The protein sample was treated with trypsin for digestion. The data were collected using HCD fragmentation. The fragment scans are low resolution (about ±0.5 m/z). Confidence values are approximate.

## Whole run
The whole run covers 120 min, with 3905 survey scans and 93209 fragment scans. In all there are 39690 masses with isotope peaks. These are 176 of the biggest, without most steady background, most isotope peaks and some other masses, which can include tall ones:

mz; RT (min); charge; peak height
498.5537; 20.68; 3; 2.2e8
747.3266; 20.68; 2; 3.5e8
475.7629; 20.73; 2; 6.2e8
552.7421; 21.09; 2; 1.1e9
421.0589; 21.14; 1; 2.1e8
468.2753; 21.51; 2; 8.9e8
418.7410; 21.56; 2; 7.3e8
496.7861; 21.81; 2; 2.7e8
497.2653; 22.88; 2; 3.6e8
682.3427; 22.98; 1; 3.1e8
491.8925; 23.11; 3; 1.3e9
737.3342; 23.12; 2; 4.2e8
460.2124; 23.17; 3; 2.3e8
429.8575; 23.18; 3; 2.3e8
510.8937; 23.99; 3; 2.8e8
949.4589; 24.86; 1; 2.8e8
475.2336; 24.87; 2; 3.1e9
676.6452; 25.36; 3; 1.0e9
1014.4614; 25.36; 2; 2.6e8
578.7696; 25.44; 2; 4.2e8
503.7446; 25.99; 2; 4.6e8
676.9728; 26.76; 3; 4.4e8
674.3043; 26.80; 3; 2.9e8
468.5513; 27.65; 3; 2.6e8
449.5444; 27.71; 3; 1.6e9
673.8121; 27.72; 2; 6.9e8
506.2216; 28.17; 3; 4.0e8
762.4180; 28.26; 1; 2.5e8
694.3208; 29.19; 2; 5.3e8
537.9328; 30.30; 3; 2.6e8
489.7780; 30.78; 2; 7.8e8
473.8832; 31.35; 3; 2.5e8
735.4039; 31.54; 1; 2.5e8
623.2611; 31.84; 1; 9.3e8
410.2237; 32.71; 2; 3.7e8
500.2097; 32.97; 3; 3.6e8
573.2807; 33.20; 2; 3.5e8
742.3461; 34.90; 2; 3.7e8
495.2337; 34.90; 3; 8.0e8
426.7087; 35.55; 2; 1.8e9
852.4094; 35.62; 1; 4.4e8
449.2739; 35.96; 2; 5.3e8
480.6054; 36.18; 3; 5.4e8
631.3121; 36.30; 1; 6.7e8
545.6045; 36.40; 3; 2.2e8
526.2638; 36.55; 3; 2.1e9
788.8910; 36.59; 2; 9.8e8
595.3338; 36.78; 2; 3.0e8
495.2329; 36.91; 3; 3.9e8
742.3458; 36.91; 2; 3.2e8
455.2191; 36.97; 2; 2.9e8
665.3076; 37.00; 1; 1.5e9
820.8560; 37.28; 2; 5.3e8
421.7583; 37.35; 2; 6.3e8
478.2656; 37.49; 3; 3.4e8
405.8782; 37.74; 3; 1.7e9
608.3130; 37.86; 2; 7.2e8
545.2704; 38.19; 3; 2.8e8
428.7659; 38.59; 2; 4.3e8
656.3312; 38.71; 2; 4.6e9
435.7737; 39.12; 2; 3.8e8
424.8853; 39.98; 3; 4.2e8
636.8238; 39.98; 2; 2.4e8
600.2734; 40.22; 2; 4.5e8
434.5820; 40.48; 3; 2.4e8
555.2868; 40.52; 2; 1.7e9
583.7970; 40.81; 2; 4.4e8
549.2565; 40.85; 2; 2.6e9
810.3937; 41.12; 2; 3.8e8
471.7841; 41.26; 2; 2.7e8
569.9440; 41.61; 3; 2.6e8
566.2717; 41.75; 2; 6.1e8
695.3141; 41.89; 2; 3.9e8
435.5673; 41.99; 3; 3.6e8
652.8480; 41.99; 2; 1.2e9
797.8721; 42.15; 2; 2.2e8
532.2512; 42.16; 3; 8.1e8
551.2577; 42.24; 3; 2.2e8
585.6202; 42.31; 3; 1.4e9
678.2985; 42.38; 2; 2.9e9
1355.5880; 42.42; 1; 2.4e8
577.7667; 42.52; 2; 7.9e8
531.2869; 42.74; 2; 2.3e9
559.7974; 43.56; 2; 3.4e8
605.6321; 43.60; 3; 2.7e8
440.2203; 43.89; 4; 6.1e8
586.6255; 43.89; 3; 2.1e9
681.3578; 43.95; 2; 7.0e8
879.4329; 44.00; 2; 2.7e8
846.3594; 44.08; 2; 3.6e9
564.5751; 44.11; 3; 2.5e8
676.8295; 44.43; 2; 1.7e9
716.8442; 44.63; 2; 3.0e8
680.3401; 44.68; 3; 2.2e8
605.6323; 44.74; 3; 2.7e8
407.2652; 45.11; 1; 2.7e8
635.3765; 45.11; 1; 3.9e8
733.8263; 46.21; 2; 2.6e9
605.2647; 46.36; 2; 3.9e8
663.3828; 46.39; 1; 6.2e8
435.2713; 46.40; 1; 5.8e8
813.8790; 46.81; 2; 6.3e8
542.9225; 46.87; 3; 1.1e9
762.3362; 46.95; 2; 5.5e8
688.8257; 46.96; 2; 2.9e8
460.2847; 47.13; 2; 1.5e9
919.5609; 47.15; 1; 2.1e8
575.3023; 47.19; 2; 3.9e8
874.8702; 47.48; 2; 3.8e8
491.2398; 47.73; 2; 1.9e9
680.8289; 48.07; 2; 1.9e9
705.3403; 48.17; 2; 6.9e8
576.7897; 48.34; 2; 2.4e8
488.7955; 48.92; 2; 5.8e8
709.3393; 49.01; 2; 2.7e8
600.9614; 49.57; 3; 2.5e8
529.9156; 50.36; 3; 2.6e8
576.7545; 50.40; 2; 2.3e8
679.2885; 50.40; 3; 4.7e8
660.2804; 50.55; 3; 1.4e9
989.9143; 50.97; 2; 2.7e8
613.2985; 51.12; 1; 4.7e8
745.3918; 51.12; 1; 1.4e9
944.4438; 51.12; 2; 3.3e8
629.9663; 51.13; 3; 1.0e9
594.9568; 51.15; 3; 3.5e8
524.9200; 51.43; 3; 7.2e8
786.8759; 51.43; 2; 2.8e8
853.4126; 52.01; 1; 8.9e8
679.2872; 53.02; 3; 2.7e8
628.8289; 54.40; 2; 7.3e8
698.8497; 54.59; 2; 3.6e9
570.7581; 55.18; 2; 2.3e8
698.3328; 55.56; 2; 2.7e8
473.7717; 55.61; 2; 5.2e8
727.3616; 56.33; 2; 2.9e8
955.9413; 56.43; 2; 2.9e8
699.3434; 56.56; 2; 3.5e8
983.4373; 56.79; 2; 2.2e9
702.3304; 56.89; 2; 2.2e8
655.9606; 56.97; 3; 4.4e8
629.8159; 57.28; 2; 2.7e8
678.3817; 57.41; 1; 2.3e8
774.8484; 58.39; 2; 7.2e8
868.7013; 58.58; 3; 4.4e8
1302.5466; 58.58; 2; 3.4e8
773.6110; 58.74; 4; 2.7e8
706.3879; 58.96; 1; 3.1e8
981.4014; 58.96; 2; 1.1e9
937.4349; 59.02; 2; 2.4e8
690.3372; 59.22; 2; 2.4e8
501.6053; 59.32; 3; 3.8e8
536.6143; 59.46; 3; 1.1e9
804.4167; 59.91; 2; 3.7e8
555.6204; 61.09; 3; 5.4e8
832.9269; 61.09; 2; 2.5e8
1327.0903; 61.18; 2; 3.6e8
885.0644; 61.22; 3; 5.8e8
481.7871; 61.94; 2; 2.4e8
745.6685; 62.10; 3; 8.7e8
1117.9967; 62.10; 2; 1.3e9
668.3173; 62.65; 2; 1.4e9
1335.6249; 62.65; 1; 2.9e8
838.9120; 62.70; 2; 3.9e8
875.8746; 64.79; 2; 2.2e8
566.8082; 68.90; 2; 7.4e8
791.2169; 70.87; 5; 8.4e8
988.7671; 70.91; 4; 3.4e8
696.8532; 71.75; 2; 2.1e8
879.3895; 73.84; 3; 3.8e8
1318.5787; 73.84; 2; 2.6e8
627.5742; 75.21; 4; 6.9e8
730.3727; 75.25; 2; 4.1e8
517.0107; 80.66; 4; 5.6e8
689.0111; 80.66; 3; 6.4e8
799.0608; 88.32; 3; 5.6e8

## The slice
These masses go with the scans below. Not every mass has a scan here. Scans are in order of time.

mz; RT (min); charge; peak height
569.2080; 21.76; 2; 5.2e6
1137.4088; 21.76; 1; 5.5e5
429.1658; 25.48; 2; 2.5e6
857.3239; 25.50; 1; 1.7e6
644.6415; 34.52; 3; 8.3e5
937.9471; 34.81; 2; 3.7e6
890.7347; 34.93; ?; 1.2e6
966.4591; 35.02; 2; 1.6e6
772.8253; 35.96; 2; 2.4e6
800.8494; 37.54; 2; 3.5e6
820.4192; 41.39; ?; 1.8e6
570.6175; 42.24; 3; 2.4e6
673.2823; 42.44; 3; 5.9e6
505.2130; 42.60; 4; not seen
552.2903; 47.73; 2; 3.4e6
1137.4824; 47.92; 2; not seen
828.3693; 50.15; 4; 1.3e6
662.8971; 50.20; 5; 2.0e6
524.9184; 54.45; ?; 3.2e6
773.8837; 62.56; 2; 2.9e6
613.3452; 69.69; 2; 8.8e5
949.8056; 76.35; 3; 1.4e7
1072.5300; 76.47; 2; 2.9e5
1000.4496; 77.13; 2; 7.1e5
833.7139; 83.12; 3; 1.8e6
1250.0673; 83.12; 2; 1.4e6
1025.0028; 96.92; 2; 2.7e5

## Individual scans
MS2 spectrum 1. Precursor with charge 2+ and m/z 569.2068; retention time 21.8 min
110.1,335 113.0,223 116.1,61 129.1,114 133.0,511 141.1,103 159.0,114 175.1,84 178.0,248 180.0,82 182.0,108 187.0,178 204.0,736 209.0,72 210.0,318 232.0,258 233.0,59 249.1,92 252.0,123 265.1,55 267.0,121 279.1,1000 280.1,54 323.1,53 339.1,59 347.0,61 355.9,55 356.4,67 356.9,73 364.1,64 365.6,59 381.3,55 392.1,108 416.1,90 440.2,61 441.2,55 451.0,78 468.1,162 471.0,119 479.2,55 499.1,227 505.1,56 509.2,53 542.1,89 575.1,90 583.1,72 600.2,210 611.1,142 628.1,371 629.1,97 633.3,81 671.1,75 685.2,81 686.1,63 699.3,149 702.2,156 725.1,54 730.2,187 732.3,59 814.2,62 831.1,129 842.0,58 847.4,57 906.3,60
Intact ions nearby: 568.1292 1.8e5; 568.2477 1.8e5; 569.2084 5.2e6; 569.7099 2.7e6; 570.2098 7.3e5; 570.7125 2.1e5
Peptide: C[Carbamidomethyl]AC[Carbamidomethyl]SNHEPY
Probability correct: 95%
Runners-up: -
Peak labels: 110.1 Imm-H; 133.0 a1; 182.0 y1; 204.0 a2; 232.0 b2; 279.1 y2; 364.1 a3; 392.1 b3; 479.2 b4; 575.1 b5-18; 702.2 a6; 730.2 b6; 906.3 y7

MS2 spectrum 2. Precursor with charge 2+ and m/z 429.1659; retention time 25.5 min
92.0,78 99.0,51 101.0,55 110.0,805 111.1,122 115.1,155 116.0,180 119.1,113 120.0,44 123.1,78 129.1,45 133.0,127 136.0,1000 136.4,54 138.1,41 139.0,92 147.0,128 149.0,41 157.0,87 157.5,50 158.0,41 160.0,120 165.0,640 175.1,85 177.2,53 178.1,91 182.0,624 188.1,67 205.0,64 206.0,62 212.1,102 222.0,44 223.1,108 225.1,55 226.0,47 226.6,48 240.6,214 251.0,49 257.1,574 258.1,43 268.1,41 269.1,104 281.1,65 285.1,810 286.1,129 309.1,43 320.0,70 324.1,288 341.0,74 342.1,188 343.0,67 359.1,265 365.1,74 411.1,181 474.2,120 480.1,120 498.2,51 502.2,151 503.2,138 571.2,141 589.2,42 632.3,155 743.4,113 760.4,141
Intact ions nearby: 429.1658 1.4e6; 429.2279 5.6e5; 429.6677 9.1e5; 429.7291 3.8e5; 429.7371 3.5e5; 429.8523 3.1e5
Peptide: HFGC[Carbamidomethyl]SSY
Probability correct: 98%
Runners-up: -
Peak labels: 136.0 Imm-Y; 182.0 y1; 251.0 y2-18; 257.1 a2; 269.1 y2; 285.1 b2; 324.1 b3-18; 342.1 b3; 498.2 y4-18; 502.2 b4; 571.2 b5-18; 589.2 b5

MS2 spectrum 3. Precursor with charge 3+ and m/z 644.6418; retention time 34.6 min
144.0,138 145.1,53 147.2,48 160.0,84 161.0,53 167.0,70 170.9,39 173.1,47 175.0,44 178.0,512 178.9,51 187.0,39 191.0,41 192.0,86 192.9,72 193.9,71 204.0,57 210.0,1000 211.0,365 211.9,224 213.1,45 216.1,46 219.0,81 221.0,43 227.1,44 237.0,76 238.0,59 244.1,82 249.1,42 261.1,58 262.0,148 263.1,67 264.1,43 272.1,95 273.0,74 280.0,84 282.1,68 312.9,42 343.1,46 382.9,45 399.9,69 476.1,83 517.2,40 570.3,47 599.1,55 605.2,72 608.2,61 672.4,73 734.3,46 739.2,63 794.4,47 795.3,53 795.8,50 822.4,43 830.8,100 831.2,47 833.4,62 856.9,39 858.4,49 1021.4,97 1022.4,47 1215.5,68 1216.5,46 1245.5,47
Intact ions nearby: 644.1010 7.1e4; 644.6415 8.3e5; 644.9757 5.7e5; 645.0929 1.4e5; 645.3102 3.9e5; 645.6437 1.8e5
Peptide: GDVAFVQH[Carbamidomethyl]STVEENTGGK
Probability correct: 90%
Runners-up: -
Peak labels: 147.2 y1; 173.1 b2; 187.0 y2-17; 204.0 y2; 244.1 a3 or y3-17; 261.1 y3; 272.1 b3; 343.1 b4; 476.1 y5; 605.2 y6; 608.2 y11(2+); 672.4 y12(2+); 734.3 y7; 795.3 y14(2+); 830.8 y15(2+); 833.4 y8; 1021.4 y10; 1022.4 y10 iso1; 1215.5 y11; 1216.5 y11 iso1

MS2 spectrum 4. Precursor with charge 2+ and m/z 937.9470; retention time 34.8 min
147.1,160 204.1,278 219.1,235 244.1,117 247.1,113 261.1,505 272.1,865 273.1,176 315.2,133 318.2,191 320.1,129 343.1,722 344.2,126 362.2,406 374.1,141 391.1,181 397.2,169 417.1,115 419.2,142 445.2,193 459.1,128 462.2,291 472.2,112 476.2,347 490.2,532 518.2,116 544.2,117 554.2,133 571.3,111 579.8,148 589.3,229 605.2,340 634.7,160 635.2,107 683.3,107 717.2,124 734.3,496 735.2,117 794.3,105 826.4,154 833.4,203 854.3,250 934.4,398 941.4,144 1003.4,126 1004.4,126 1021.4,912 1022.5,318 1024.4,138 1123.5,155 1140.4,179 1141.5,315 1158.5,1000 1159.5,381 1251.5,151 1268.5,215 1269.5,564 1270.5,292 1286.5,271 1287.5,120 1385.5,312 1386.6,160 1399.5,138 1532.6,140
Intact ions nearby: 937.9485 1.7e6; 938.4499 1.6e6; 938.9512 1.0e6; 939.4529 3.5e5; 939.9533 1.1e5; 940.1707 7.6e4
Relative to scan 3, this peptide measures about 57.02 Da lighter. Recurring here: scan 3's y1, y2, y3, y5, y6, y7, y8 and y10. Moved by the same mass, divided by the ion's charge: that scan's y11 to 1158.5, y11(2+) to 579.8.
Peptide: GDVAFVQHSTVEENTGGK
Probability correct: 99%
Runners-up: -
Peak labels: 147.1 y1; 204.1 y2; 244.1 a3 or y3-17; 261.1 y3; 272.1 b3; 315.2 a4; 343.1 b4; 362.2 y4; 459.1 y5-17; 462.2 a5; 472.2 b5-18; 476.2 y5; 490.2 b5; 571.3 b6-18; 579.8 y11(2+); 589.3 b6; 605.2 y6; 717.2 b7 or y7-17; 734.3 y7; 735.2 y7 iso1; 826.4 a8; 833.4 y8; 854.3 b8; 934.4 y9; 941.4 b9; 1003.4 y10-18; 1004.4 y10-17; 1021.4 y10; 1022.5 y10 iso1; 1024.4 b10-18; 1123.5 b11-18; 1141.5 b11; 1158.5 y11; 1159.5 y11 iso1; 1268.5 y12-18; 1269.5 y12-17; 1286.5 y12; 1287.5 y12 iso1; 1385.5 y13; 1386.6 y13 iso1; 1399.5 b13; 1532.6 y14

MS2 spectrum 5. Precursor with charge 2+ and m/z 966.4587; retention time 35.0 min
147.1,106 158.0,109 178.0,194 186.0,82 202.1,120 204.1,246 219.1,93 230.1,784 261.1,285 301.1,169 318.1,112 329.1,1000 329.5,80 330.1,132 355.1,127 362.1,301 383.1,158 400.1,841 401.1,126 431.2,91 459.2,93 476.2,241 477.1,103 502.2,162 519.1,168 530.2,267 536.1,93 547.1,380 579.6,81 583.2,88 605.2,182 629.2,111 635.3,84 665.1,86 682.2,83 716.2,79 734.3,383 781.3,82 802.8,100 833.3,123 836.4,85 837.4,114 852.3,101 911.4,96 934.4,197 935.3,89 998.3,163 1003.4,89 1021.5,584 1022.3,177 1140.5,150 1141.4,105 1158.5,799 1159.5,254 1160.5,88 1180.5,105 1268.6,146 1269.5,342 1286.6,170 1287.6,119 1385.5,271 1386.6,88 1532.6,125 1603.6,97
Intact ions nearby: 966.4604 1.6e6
Same neutral mass as scan 3, at another charge and at about the same time. A modification may sit on another residue here, which would move the fragments between the two sites. The peaks in common include scan 3's y1, y2, y3, y5, y6, y7, y8 and y10.
Peptide: [Carbamidomethyl]-GDVAFVQHSTVEENTGGK
Probability correct: 60%
Runners-up: GD[Carbamidomethyl]VAFVQHSTVEENTGGK 10%
Positional isomers that this scan does not fully resolve.
Peak labels under the best match: 147.1 y1; 186.0 y2-18; 202.1 a2; 204.1 y2; 230.1 b2; 261.1 y3; 301.1 a3; 329.1 b3; 362.1 y4; 400.1 b4; 401.1 b4 iso1; 459.2 y5-17; 476.2 y5; 477.1 y5 iso1; 519.1 a5; 547.1 b5; 579.6 y11(2+); 605.2 y6; 629.2 b6-17; 716.2 y7-18; 734.3 y7; 802.8 y15(2+); 833.3 y8; 836.4 b15(2+); 911.4 b8; 934.4 y9; 935.3 y9 iso1; 998.3 b9; 1021.5 y10; 1022.3 y10 iso1; 1140.5 y11-18; 1141.4 y11-18 iso1; 1158.5 y11; 1159.5 y11 iso1; 1180.5 b11-18; 1268.6 y12-18; 1269.5 y12-17; 1286.6 y12; 1287.6 y12 iso1; 1385.5 y13; 1386.6 y13 iso1; 1532.6 y14; 1603.6 y15

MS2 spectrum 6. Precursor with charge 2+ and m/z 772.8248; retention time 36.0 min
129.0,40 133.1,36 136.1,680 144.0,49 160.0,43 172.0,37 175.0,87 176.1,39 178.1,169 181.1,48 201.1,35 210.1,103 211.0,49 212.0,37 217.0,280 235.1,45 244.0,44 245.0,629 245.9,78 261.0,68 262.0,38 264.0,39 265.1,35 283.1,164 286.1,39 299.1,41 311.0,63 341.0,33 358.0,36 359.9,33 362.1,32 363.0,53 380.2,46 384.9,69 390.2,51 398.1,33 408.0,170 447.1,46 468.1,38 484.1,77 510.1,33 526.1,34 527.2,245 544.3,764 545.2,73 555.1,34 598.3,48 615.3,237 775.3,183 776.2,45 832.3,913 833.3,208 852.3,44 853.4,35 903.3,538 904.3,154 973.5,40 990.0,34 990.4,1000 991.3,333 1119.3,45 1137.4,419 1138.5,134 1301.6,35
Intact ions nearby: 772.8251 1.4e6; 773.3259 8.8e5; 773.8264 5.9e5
Peptide: DEYFSAGC[Carbamidomethyl]APGSQR
Probability correct: 99%
Runners-up: -
Peak labels: 136.1 Imm-Y; 175.0 y1; 217.0 a2; 245.0 b2; 286.1 y2-17; 380.2 a3; 408.0 b3; 447.1 y4; 526.1 y5-18; 527.2 a4 or y5-17; 544.3 y5; 545.2 y5 iso1; 555.1 b4; 598.3 y6-17; 615.3 y6; 775.3 y7; 776.2 y7 iso1; 832.3 y8; 833.3 y8 iso1; 903.3 y9; 904.3 y9 iso1; 990.4 y10; 991.3 y10 iso1; 1137.4 y11; 1138.5 y11 iso1

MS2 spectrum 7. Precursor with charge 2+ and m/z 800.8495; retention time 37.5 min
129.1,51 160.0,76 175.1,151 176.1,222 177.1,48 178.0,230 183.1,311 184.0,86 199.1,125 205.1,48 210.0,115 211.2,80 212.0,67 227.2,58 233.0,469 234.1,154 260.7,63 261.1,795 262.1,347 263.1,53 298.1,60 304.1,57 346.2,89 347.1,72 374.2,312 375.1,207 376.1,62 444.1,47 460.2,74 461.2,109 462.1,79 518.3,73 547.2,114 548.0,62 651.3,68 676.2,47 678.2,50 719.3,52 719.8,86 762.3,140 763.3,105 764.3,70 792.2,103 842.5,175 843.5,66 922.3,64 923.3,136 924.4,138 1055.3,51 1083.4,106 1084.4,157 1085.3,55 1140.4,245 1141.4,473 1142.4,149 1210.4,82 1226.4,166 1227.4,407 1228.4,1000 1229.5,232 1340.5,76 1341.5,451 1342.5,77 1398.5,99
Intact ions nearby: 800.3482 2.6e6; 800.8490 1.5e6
Peptide: YAEPTDC[Carbamidomethyl]SSQSTVR
Probability correct: 90%
Runners-up: -
Peak labels: 175.1 y1; 346.2 b3-18; 461.2 b4; 719.8 y13(2+); 924.4 y8; 1140.4 y10; 1226.4 b11; 1398.5 a13

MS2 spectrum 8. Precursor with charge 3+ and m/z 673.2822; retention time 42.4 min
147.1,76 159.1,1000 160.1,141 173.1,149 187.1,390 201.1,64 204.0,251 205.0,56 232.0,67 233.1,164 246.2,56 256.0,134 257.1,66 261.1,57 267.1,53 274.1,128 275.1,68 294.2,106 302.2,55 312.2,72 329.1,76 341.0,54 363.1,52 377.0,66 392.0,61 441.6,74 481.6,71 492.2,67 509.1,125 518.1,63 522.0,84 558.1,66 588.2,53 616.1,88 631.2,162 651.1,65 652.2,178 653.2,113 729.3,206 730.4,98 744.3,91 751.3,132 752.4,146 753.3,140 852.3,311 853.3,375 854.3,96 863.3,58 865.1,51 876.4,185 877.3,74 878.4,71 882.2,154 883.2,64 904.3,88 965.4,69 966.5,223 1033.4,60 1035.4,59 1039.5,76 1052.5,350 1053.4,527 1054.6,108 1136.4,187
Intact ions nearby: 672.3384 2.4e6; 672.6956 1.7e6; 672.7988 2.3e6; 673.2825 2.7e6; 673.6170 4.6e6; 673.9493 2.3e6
Peptide: C[Carbamidomethyl]AC[Carbamidomethyl]SHHEPYFGYSGAFK
Probability correct: 99%
Runners-up: -
Peak labels: 147.1 y1; 204.0 a2; 232.0 b2; 294.2 y2; 392.0 b3; 441.6 b7(2+); 492.2 y5-17; 509.1 y5; 588.2 a5; 616.1 b5; 729.3 y7; 730.4 y7 iso1; 876.4 y8; 877.3 y8 iso1; 882.2 b7; 883.2 b7 iso1; 1039.5 y9; 1136.4 y10

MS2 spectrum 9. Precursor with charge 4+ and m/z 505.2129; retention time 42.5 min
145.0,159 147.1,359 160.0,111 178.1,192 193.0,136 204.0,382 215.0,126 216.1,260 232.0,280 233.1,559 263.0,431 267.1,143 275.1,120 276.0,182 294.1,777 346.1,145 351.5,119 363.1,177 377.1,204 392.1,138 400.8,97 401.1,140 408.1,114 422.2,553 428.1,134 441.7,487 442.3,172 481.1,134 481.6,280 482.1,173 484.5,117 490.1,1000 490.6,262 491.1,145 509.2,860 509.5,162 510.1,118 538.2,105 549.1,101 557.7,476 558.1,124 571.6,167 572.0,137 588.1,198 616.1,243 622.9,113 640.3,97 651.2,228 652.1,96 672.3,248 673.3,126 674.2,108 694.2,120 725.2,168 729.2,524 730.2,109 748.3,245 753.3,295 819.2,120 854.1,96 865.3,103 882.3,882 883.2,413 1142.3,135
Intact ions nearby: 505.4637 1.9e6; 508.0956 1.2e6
The same neutral mass as scan 8, in a different charge state and at about the same time. Shared peaks include that scan's b3, b5, b7, b7(2+), y1, y2, y5 and y7.
Peptide: C[Carbamidomethyl]AC[Carbamidomethyl]SHHEPYFGYSGAFK
Probability correct: 99%
Runners-up: -
Peak labels: 147.1 y1; 204.0 a2; 232.0 b2; 294.1 y2; 377.1 b6(2+); 392.1 b3; 422.2 y4; 441.7 b7(2+); 481.1 b8-18(2+); 490.1 b8(2+); 509.2 y5; 571.6 b9(2+); 616.1 b5; 672.3 y6; 673.3 y6 iso1; 725.2 a6; 729.2 y7; 730.2 y7 iso1; 753.3 b6; 882.3 b7; 883.2 b7 iso1; 1142.3 b9

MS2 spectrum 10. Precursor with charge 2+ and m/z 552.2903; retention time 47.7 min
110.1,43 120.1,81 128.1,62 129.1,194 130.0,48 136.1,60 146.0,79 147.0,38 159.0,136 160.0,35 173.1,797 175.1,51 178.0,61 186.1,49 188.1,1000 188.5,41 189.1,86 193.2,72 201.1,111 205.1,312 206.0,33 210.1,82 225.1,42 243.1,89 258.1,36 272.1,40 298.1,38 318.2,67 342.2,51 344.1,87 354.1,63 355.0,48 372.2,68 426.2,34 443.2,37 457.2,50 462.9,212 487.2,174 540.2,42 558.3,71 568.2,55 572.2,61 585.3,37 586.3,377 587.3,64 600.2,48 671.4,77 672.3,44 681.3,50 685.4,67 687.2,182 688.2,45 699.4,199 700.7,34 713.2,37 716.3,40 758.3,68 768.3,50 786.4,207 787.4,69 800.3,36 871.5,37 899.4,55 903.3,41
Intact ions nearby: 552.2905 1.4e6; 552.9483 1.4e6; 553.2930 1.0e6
Peptide: TVGGKEDVIW
Probability correct: 99%
Runners-up: -
Peak labels: 159.0 Imm-W; 173.1 a2; 188.1 y1-17; 201.1 b2; 205.1 y1; 258.1 b3; 318.2 y2; 344.1 b7(2+); 426.2 b5-17; 443.2 b5; 572.2 b6; 687.2 b7; 688.2 b7 iso1; 768.3 b8-18; 786.4 b8; 787.4 b8 iso1; 899.4 b9; 903.3 y8

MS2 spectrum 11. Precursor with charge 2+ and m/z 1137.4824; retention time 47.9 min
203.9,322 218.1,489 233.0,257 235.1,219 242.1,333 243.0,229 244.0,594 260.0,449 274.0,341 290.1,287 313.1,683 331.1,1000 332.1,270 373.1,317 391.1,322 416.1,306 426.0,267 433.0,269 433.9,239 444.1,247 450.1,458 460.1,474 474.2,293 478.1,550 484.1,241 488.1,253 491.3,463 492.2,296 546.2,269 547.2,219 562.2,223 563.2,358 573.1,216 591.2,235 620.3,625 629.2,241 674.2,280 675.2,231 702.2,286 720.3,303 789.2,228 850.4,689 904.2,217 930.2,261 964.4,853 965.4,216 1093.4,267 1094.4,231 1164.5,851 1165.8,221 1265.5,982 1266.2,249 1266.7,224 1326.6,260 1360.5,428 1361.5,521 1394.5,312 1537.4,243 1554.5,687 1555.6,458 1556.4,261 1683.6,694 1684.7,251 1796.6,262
Peptide: FSDGAIEC[Carbamidomethyl]ETAENTEEC[Carbamidomethyl]IAK
Probability correct: 99%
Runners-up: -
Peak labels: 218.1 y2; 235.1 b2; 313.1 y3-18; 331.1 y3; 450.1 a5; 460.1 b5-18; 474.2 y4-17; 478.1 b5; 491.3 y4; 563.2 a6; 573.1 b6-18; 591.2 b6; 620.3 y5; 702.2 b7-18; 720.3 b7; 850.4 y7; 964.4 y8; 965.4 y8 iso1; 1093.4 y9; 1094.4 y9 iso1; 1164.5 y10; 1265.5 y11; 1394.5 y12; 1554.5 y13; 1555.6 y13 iso1; 1683.6 y14; 1684.7 y14 iso1

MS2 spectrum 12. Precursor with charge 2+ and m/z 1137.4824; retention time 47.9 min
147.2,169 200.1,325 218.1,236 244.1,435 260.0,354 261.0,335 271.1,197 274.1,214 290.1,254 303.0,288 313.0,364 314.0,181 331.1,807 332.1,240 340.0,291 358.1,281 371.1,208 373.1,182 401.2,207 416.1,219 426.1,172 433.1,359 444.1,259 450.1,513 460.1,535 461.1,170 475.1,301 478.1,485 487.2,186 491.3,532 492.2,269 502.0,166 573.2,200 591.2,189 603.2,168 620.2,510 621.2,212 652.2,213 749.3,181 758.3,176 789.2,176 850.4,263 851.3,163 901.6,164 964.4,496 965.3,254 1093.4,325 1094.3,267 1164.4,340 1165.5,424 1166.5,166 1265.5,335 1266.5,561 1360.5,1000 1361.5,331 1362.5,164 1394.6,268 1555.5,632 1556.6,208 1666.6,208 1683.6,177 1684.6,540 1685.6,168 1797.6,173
Same precursor as scan 11 and at about the same time. Recurring here: scan 11's y5, y7, y8, y9, y10, y11, y12 and y14.
Peptide: FSDGAIEC[Carbamidomethyl]ETAENTEEC[Carbamidomethyl]IAK
Probability correct: 99%
Runners-up: -
Peak labels: 147.2 y1; 200.1 y2-18; 218.1 y2; 331.1 y3; 450.1 a5; 460.1 b5-18; 461.1 b5-18 iso1; 478.1 b5; 491.3 y4; 573.2 b6-18; 591.2 b6; 603.2 y5-17; 620.2 y5; 621.2 y5 iso1; 749.3 y6; 850.4 y7; 851.3 y7 iso1; 964.4 y8; 965.3 y8 iso1; 1093.4 y9; 1094.3 y9 iso1; 1164.4 y10; 1265.5 y11; 1394.6 y12; 1666.6 y14-17; 1683.6 y14

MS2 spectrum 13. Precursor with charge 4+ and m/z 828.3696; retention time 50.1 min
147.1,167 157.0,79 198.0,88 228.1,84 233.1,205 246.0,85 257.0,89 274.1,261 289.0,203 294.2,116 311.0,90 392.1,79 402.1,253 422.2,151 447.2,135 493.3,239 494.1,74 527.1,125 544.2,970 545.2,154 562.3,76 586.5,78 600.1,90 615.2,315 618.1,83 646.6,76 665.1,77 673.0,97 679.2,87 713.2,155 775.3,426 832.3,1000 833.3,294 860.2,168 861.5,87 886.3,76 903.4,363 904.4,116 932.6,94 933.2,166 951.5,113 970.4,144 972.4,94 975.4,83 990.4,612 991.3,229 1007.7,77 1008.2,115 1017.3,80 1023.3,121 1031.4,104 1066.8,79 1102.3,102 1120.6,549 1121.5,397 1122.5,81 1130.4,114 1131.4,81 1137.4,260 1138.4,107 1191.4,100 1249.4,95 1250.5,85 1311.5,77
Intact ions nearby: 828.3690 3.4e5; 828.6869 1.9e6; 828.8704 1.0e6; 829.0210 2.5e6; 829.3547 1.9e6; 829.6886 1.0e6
Peptide: LC[Carbamidomethyl]QLC[Carbamidomethyl]AGKGTDKC[Carbamidomethyl]AC[Carbamidomethyl]SNHEPYFGYAGAFK
Probability correct: 99%
Runners-up: -
Peak labels: 147.1 y1; 274.1 b2; 294.2 y2; 402.1 b3; 422.2 y4; 493.3 y5; 494.1 y5 iso1; 713.2 y7; 775.3 y20(3+); 903.4 a8; 970.4 b9-18 or y26(3+); 1023.3 y9; 1031.4 b18(2+); 1066.8 y28(3+); 1120.6 y10; 1121.5 y10 iso1

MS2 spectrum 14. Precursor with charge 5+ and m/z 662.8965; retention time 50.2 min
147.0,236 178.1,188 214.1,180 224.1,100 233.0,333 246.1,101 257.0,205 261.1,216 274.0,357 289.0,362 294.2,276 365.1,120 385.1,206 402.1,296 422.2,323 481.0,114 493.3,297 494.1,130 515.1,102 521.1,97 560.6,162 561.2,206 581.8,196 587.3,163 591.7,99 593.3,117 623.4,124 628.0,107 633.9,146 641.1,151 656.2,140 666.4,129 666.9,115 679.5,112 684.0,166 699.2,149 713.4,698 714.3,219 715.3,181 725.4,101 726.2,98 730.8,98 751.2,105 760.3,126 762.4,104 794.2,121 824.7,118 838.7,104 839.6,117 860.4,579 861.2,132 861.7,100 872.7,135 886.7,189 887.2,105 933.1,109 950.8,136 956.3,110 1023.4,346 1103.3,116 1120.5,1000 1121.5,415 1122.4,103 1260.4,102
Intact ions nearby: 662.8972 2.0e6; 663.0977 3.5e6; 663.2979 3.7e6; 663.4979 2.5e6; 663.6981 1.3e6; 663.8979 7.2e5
The same neutral mass as scan 13, in a different charge state and at about the same time. The peaks in common include scan 13's b3, y1, y2, y4, y5, y7, y9 and y10.
Peptide: LC[Carbamidomethyl]QLC[Carbamidomethyl]AGKGTDKC[Carbamidomethyl]AC[Carbamidomethyl]SNHEPYFGYAGAFK
Probability correct: 99%
Runners-up: -
Peak labels: 147.0 y1; 246.1 a2; 274.0 b2; 294.2 y2; 365.1 y3; 385.1 b3-17; 402.1 b3; 422.2 y4; 493.3 y5; 494.1 y5 iso1; 515.1 b4; 656.2 y6; 666.9 b12(2+); 713.4 y7; 714.3 y7 iso1; 794.2 y14(2+) or y21(3+); 860.4 y8; 1023.4 y9; 1120.5 y10; 1121.5 y10 iso1

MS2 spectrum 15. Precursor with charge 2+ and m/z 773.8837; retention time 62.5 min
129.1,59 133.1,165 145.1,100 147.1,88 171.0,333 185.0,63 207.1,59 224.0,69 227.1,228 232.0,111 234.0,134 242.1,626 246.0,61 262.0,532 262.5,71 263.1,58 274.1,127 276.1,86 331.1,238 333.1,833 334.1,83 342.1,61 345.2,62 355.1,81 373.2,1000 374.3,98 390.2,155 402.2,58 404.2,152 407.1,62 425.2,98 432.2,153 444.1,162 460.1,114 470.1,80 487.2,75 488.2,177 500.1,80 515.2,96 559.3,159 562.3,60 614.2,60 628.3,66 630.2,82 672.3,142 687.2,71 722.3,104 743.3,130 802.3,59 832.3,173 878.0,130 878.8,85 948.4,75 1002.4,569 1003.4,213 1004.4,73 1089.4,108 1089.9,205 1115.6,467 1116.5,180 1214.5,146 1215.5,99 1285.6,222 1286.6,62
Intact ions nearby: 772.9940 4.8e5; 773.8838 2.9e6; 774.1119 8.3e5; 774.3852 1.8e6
Peptide: TC[Carbamidomethyl]AVLGLC[Carbamidomethyl]LADPEK
Probability correct: 99%
Runners-up: -
Peak labels: 129.1 y1-18; 147.1 y1; 234.0 a2; 262.0 b2; 276.1 y2; 333.1 b3; 355.1 y3-18; 373.2 y3; 374.3 y3 iso1; 404.2 a4; 432.2 b4; 470.1 y4-18; 488.2 y4; 559.3 y5; 672.3 y6; 832.3 y7; 1002.4 y9; 1003.4 y9 iso1; 1115.6 y10; 1116.5 y10 iso1; 1214.5 y11; 1215.5 y11 iso1; 1285.6 y12; 1286.6 y12 iso1

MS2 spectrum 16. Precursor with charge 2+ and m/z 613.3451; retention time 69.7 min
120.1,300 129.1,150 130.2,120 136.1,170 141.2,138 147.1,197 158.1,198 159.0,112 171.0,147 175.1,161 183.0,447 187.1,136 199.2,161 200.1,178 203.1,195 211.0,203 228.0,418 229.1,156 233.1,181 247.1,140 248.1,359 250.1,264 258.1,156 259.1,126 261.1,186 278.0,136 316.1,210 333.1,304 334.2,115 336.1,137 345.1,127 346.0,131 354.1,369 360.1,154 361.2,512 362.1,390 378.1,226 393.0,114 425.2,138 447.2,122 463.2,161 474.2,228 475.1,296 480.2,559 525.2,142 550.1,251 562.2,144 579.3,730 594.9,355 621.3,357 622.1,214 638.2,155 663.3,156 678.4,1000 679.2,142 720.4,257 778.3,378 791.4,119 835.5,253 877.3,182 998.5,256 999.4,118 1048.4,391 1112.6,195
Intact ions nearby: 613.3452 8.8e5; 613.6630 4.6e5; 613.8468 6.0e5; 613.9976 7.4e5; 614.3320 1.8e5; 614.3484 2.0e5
Peptide: INYDVFILTK
Probability correct: 99%
Runners-up: -
Peak labels: 120.1 Imm-F; 129.1 y1-18; 136.1 Imm-Y; 147.1 y1; 200.1 a2; 211.0 b2-17; 228.0 b2; 248.1 y2; 361.2 y3; 474.2 y4; 621.3 y5; 720.4 y6; 835.5 y7; 998.5 y8; 999.4 y8 iso1; 1112.6 y9

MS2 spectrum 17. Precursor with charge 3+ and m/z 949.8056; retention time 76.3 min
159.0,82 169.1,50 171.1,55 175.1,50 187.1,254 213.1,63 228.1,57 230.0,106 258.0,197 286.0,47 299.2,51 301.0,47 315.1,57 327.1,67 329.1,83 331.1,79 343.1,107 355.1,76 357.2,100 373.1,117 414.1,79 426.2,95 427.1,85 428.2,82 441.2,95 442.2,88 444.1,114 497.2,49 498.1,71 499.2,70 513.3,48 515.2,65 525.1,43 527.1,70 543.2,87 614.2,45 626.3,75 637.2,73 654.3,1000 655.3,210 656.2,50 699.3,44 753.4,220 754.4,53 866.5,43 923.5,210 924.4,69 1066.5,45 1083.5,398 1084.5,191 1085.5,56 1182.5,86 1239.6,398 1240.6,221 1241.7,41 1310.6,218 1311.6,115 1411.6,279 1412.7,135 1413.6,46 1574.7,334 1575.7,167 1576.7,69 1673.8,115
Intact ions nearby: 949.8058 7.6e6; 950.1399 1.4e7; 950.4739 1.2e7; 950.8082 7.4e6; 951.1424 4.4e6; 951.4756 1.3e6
Peptide: GEADAVALDGGLVYTAGVC[Carbamidomethyl]GLVPVM[Carbamidomethyl]AER
Probability correct: 25%
Runners-up: -
Peak labels: 159.0 a2; 169.1 b2-18; 175.1 y1; 187.1 b2; 230.0 a3; 258.0 b3; 286.0 y2-18; 355.1 b4-18; 357.2 y3-18; 373.1 b4; 426.2 b5-18; 444.1 b5; 525.1 b6-18; 543.2 b6; 614.2 b7

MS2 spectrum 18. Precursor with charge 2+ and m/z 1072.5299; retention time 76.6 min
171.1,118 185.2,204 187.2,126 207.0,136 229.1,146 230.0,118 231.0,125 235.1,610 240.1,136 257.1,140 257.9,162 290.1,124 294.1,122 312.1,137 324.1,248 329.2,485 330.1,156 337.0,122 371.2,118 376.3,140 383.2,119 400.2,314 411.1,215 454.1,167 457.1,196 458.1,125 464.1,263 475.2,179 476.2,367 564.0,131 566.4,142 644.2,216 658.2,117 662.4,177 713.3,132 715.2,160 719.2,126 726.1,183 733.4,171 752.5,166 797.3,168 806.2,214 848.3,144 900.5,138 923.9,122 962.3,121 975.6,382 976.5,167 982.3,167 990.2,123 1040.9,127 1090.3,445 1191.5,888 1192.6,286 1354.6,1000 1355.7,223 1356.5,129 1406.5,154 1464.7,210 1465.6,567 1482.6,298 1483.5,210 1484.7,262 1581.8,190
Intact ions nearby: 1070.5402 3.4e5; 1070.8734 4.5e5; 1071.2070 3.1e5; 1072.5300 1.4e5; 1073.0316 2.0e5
Peptide: YAVNDVQYTDEIASVLTSR
Probability correct: 99%
Runners-up: -
Peak labels: 207.0 a2; 235.1 b2; 476.2 y4; 644.2 b6-18; 662.4 y6 or b6; 733.4 y7; 975.6 y9; 976.5 y9 iso1; 1090.3 y10; 1191.5 y11; 1192.6 y11 iso1; 1354.6 y12; 1355.7 y12 iso1; 1464.7 y13-18 or b13-18; 1465.6 b13-17; 1482.6 b13; 1483.5 b13 iso1; 1581.8 y14

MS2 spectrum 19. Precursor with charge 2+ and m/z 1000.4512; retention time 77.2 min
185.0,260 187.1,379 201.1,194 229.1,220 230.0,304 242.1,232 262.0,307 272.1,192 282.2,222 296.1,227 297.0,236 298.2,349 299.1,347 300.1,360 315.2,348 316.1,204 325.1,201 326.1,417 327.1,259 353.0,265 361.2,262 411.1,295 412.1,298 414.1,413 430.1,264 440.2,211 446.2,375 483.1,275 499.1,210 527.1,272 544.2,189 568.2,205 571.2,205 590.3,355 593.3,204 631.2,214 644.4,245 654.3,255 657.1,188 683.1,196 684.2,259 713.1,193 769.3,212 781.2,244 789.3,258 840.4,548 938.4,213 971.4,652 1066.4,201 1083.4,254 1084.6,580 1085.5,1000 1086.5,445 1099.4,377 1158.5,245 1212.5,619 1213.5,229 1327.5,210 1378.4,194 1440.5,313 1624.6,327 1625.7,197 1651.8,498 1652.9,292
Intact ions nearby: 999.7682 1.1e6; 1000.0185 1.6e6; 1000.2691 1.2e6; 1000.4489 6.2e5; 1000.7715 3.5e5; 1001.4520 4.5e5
Peptide: TC[Carbamidomethyl]NPSDILQMC[Carbamidomethyl]SFLEGK
Probability correct: 99%
Runners-up: -
Peak labels: 262.0 b2; 446.2 y4; 593.3 y5; 654.3 y11-18(2+); 657.1 b6-18; 840.4 y7; 971.4 y8; 1099.4 y9; 1212.5 y10; 1213.5 y10 iso1; 1440.5 y12; 1624.6 y14; 1625.7 y14 iso1

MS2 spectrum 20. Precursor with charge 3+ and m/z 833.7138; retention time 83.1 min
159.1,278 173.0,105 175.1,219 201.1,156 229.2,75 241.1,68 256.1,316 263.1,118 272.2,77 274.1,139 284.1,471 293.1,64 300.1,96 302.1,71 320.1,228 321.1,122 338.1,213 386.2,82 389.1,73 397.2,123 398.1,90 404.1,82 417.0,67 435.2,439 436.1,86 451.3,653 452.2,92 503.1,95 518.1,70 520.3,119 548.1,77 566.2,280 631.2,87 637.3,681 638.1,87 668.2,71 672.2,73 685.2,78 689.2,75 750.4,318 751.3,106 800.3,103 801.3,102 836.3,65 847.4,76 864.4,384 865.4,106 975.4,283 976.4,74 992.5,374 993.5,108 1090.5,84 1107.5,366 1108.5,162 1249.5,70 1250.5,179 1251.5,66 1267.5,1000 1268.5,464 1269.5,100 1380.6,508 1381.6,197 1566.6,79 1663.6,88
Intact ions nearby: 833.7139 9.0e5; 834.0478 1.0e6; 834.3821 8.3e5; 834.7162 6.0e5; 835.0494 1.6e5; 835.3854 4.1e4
Peptide: DGFDISSNPWIC[Carbamidomethyl]DQNLADLYR
Probability correct: 99%
Runners-up: -
Peak labels: 159.1 Imm-W; 173.0 b2; 175.1 y1; 284.1 y4(2+); 302.1 b3-18; 320.1 b3; 338.1 y2; 417.0 b4-18; 435.2 b4; 436.1 b4 iso1; 451.3 y3; 452.2 y3 iso1; 520.3 a5; 548.1 b5; 566.2 y4; 637.3 y5; 638.1 y5 iso1; 750.4 y6; 751.3 y6 iso1; 836.3 b8; 847.4 y7-17; 864.4 y7; 865.4 y7 iso1; 975.4 y8-17; 992.5 y8; 993.5 y8 iso1; 1090.5 y18(2+) or y9-17; 1107.5 y9; 1108.5 y9 iso1; 1249.5 y10-18; 1250.5 y10-17; 1251.5 y10-17 iso1; 1267.5 y10; 1268.5 y10 iso1; 1380.6 y11; 1381.6 y11 iso1; 1566.6 y12; 1663.6 y13

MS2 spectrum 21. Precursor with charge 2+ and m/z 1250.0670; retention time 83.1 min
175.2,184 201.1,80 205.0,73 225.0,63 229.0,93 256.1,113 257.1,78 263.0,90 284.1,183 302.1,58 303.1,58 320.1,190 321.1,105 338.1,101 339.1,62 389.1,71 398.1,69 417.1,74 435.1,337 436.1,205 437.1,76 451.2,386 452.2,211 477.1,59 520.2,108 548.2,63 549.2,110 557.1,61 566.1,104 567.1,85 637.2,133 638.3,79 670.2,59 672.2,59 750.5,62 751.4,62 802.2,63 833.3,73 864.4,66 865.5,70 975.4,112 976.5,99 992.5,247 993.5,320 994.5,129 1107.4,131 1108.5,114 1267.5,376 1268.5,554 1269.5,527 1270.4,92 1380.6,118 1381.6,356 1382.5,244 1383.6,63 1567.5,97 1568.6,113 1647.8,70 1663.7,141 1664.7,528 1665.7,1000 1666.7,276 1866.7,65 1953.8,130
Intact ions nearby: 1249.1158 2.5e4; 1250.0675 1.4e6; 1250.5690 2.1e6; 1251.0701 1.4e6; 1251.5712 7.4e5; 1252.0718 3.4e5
Same neutral mass as scan 20, at another charge and at about the same time. The peaks in common include that scan's y5, y6, y7, y8, y9, y10, y11 and y13.
Peptide: DGFDISSNPWIC[Carbamidomethyl]DQNLADLYR
Probability correct: 99%
Runners-up: -
Peak labels: 175.2 y1; 302.1 b3-18; 320.1 b3; 338.1 y2; 417.1 b4-18; 435.1 b4; 451.2 y3; 520.2 a5; 549.2 y4-17; 566.1 y4; 637.2 y5; 750.5 y6; 864.4 y7; 975.4 y8-17; 992.5 y8; 1107.4 y9; 1108.5 y9 iso1; 1267.5 y10; 1380.6 y11; 1663.7 y13

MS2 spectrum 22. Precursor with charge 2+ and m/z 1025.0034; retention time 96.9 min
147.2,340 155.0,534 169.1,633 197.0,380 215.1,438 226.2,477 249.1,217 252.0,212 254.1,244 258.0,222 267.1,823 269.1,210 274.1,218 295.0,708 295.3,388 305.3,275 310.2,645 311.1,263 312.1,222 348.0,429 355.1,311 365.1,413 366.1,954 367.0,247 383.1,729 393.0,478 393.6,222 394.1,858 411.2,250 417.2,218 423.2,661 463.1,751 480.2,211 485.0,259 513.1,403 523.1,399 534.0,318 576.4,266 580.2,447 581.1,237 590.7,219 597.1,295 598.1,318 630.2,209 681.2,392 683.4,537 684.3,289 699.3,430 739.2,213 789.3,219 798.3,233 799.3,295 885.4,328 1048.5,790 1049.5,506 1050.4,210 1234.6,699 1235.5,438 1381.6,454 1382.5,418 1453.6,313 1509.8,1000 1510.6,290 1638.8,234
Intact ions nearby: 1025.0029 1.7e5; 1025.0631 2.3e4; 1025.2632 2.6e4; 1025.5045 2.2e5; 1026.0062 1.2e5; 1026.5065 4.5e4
Peptide: unknown

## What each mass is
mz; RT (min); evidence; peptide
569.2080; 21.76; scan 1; C[Carbamidomethyl]AC[Carbamidomethyl]SNHEPY
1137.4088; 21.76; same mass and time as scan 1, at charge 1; C[Carbamidomethyl]AC[Carbamidomethyl]SNHEPY
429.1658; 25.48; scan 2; HFGC[Carbamidomethyl]SSY
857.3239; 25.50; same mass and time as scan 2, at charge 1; HFGC[Carbamidomethyl]SSY
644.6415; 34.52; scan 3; GDVAFVQH[Carbamidomethyl]STVEENTGGK
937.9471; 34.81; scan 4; GDVAFVQHSTVEENTGGK
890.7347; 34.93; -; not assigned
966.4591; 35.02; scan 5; [Carbamidomethyl]-GDVAFVQHSTVEENTGGK (uncertain)
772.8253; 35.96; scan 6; DEYFSAGC[Carbamidomethyl]APGSQR
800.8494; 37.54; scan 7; YAEPTDC[Carbamidomethyl]SSQSTVR
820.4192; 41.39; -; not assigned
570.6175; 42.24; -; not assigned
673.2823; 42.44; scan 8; C[Carbamidomethyl]AC[Carbamidomethyl]SHHEPYFGYSGAFK
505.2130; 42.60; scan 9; C[Carbamidomethyl]AC[Carbamidomethyl]SHHEPYFGYSGAFK
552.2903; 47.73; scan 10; TVGGKEDVIW
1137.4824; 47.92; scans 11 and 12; FSDGAIEC[Carbamidomethyl]ETAENTEEC[Carbamidomethyl]IAK
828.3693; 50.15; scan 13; LC[Carbamidomethyl]QLC[Carbamidomethyl]AGKGTDKC[Carbamidomethyl]AC[Carbamidomethyl]SNHEPYFGYAGAFK
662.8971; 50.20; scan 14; LC[Carbamidomethyl]QLC[Carbamidomethyl]AGKGTDKC[Carbamidomethyl]AC[Carbamidomethyl]SNHEPYFGYAGAFK
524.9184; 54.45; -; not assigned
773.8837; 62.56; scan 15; TC[Carbamidomethyl]AVLGLC[Carbamidomethyl]LADPEK
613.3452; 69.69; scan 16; INYDVFILTK
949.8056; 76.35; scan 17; GEADAVALDGGLVYTAGVC[Carbamidomethyl]GLVPVM[Carbamidomethyl]AER (only a guess)
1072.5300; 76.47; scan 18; YAVNDVQYTDEIASVLTSR
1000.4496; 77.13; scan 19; TC[Carbamidomethyl]NPSDILQMC[Carbamidomethyl]SFLEGK
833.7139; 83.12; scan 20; DGFDISSNPWIC[Carbamidomethyl]DQNLADLYR
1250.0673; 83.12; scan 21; DGFDISSNPWIC[Carbamidomethyl]DQNLADLYR
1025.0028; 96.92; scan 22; not assigned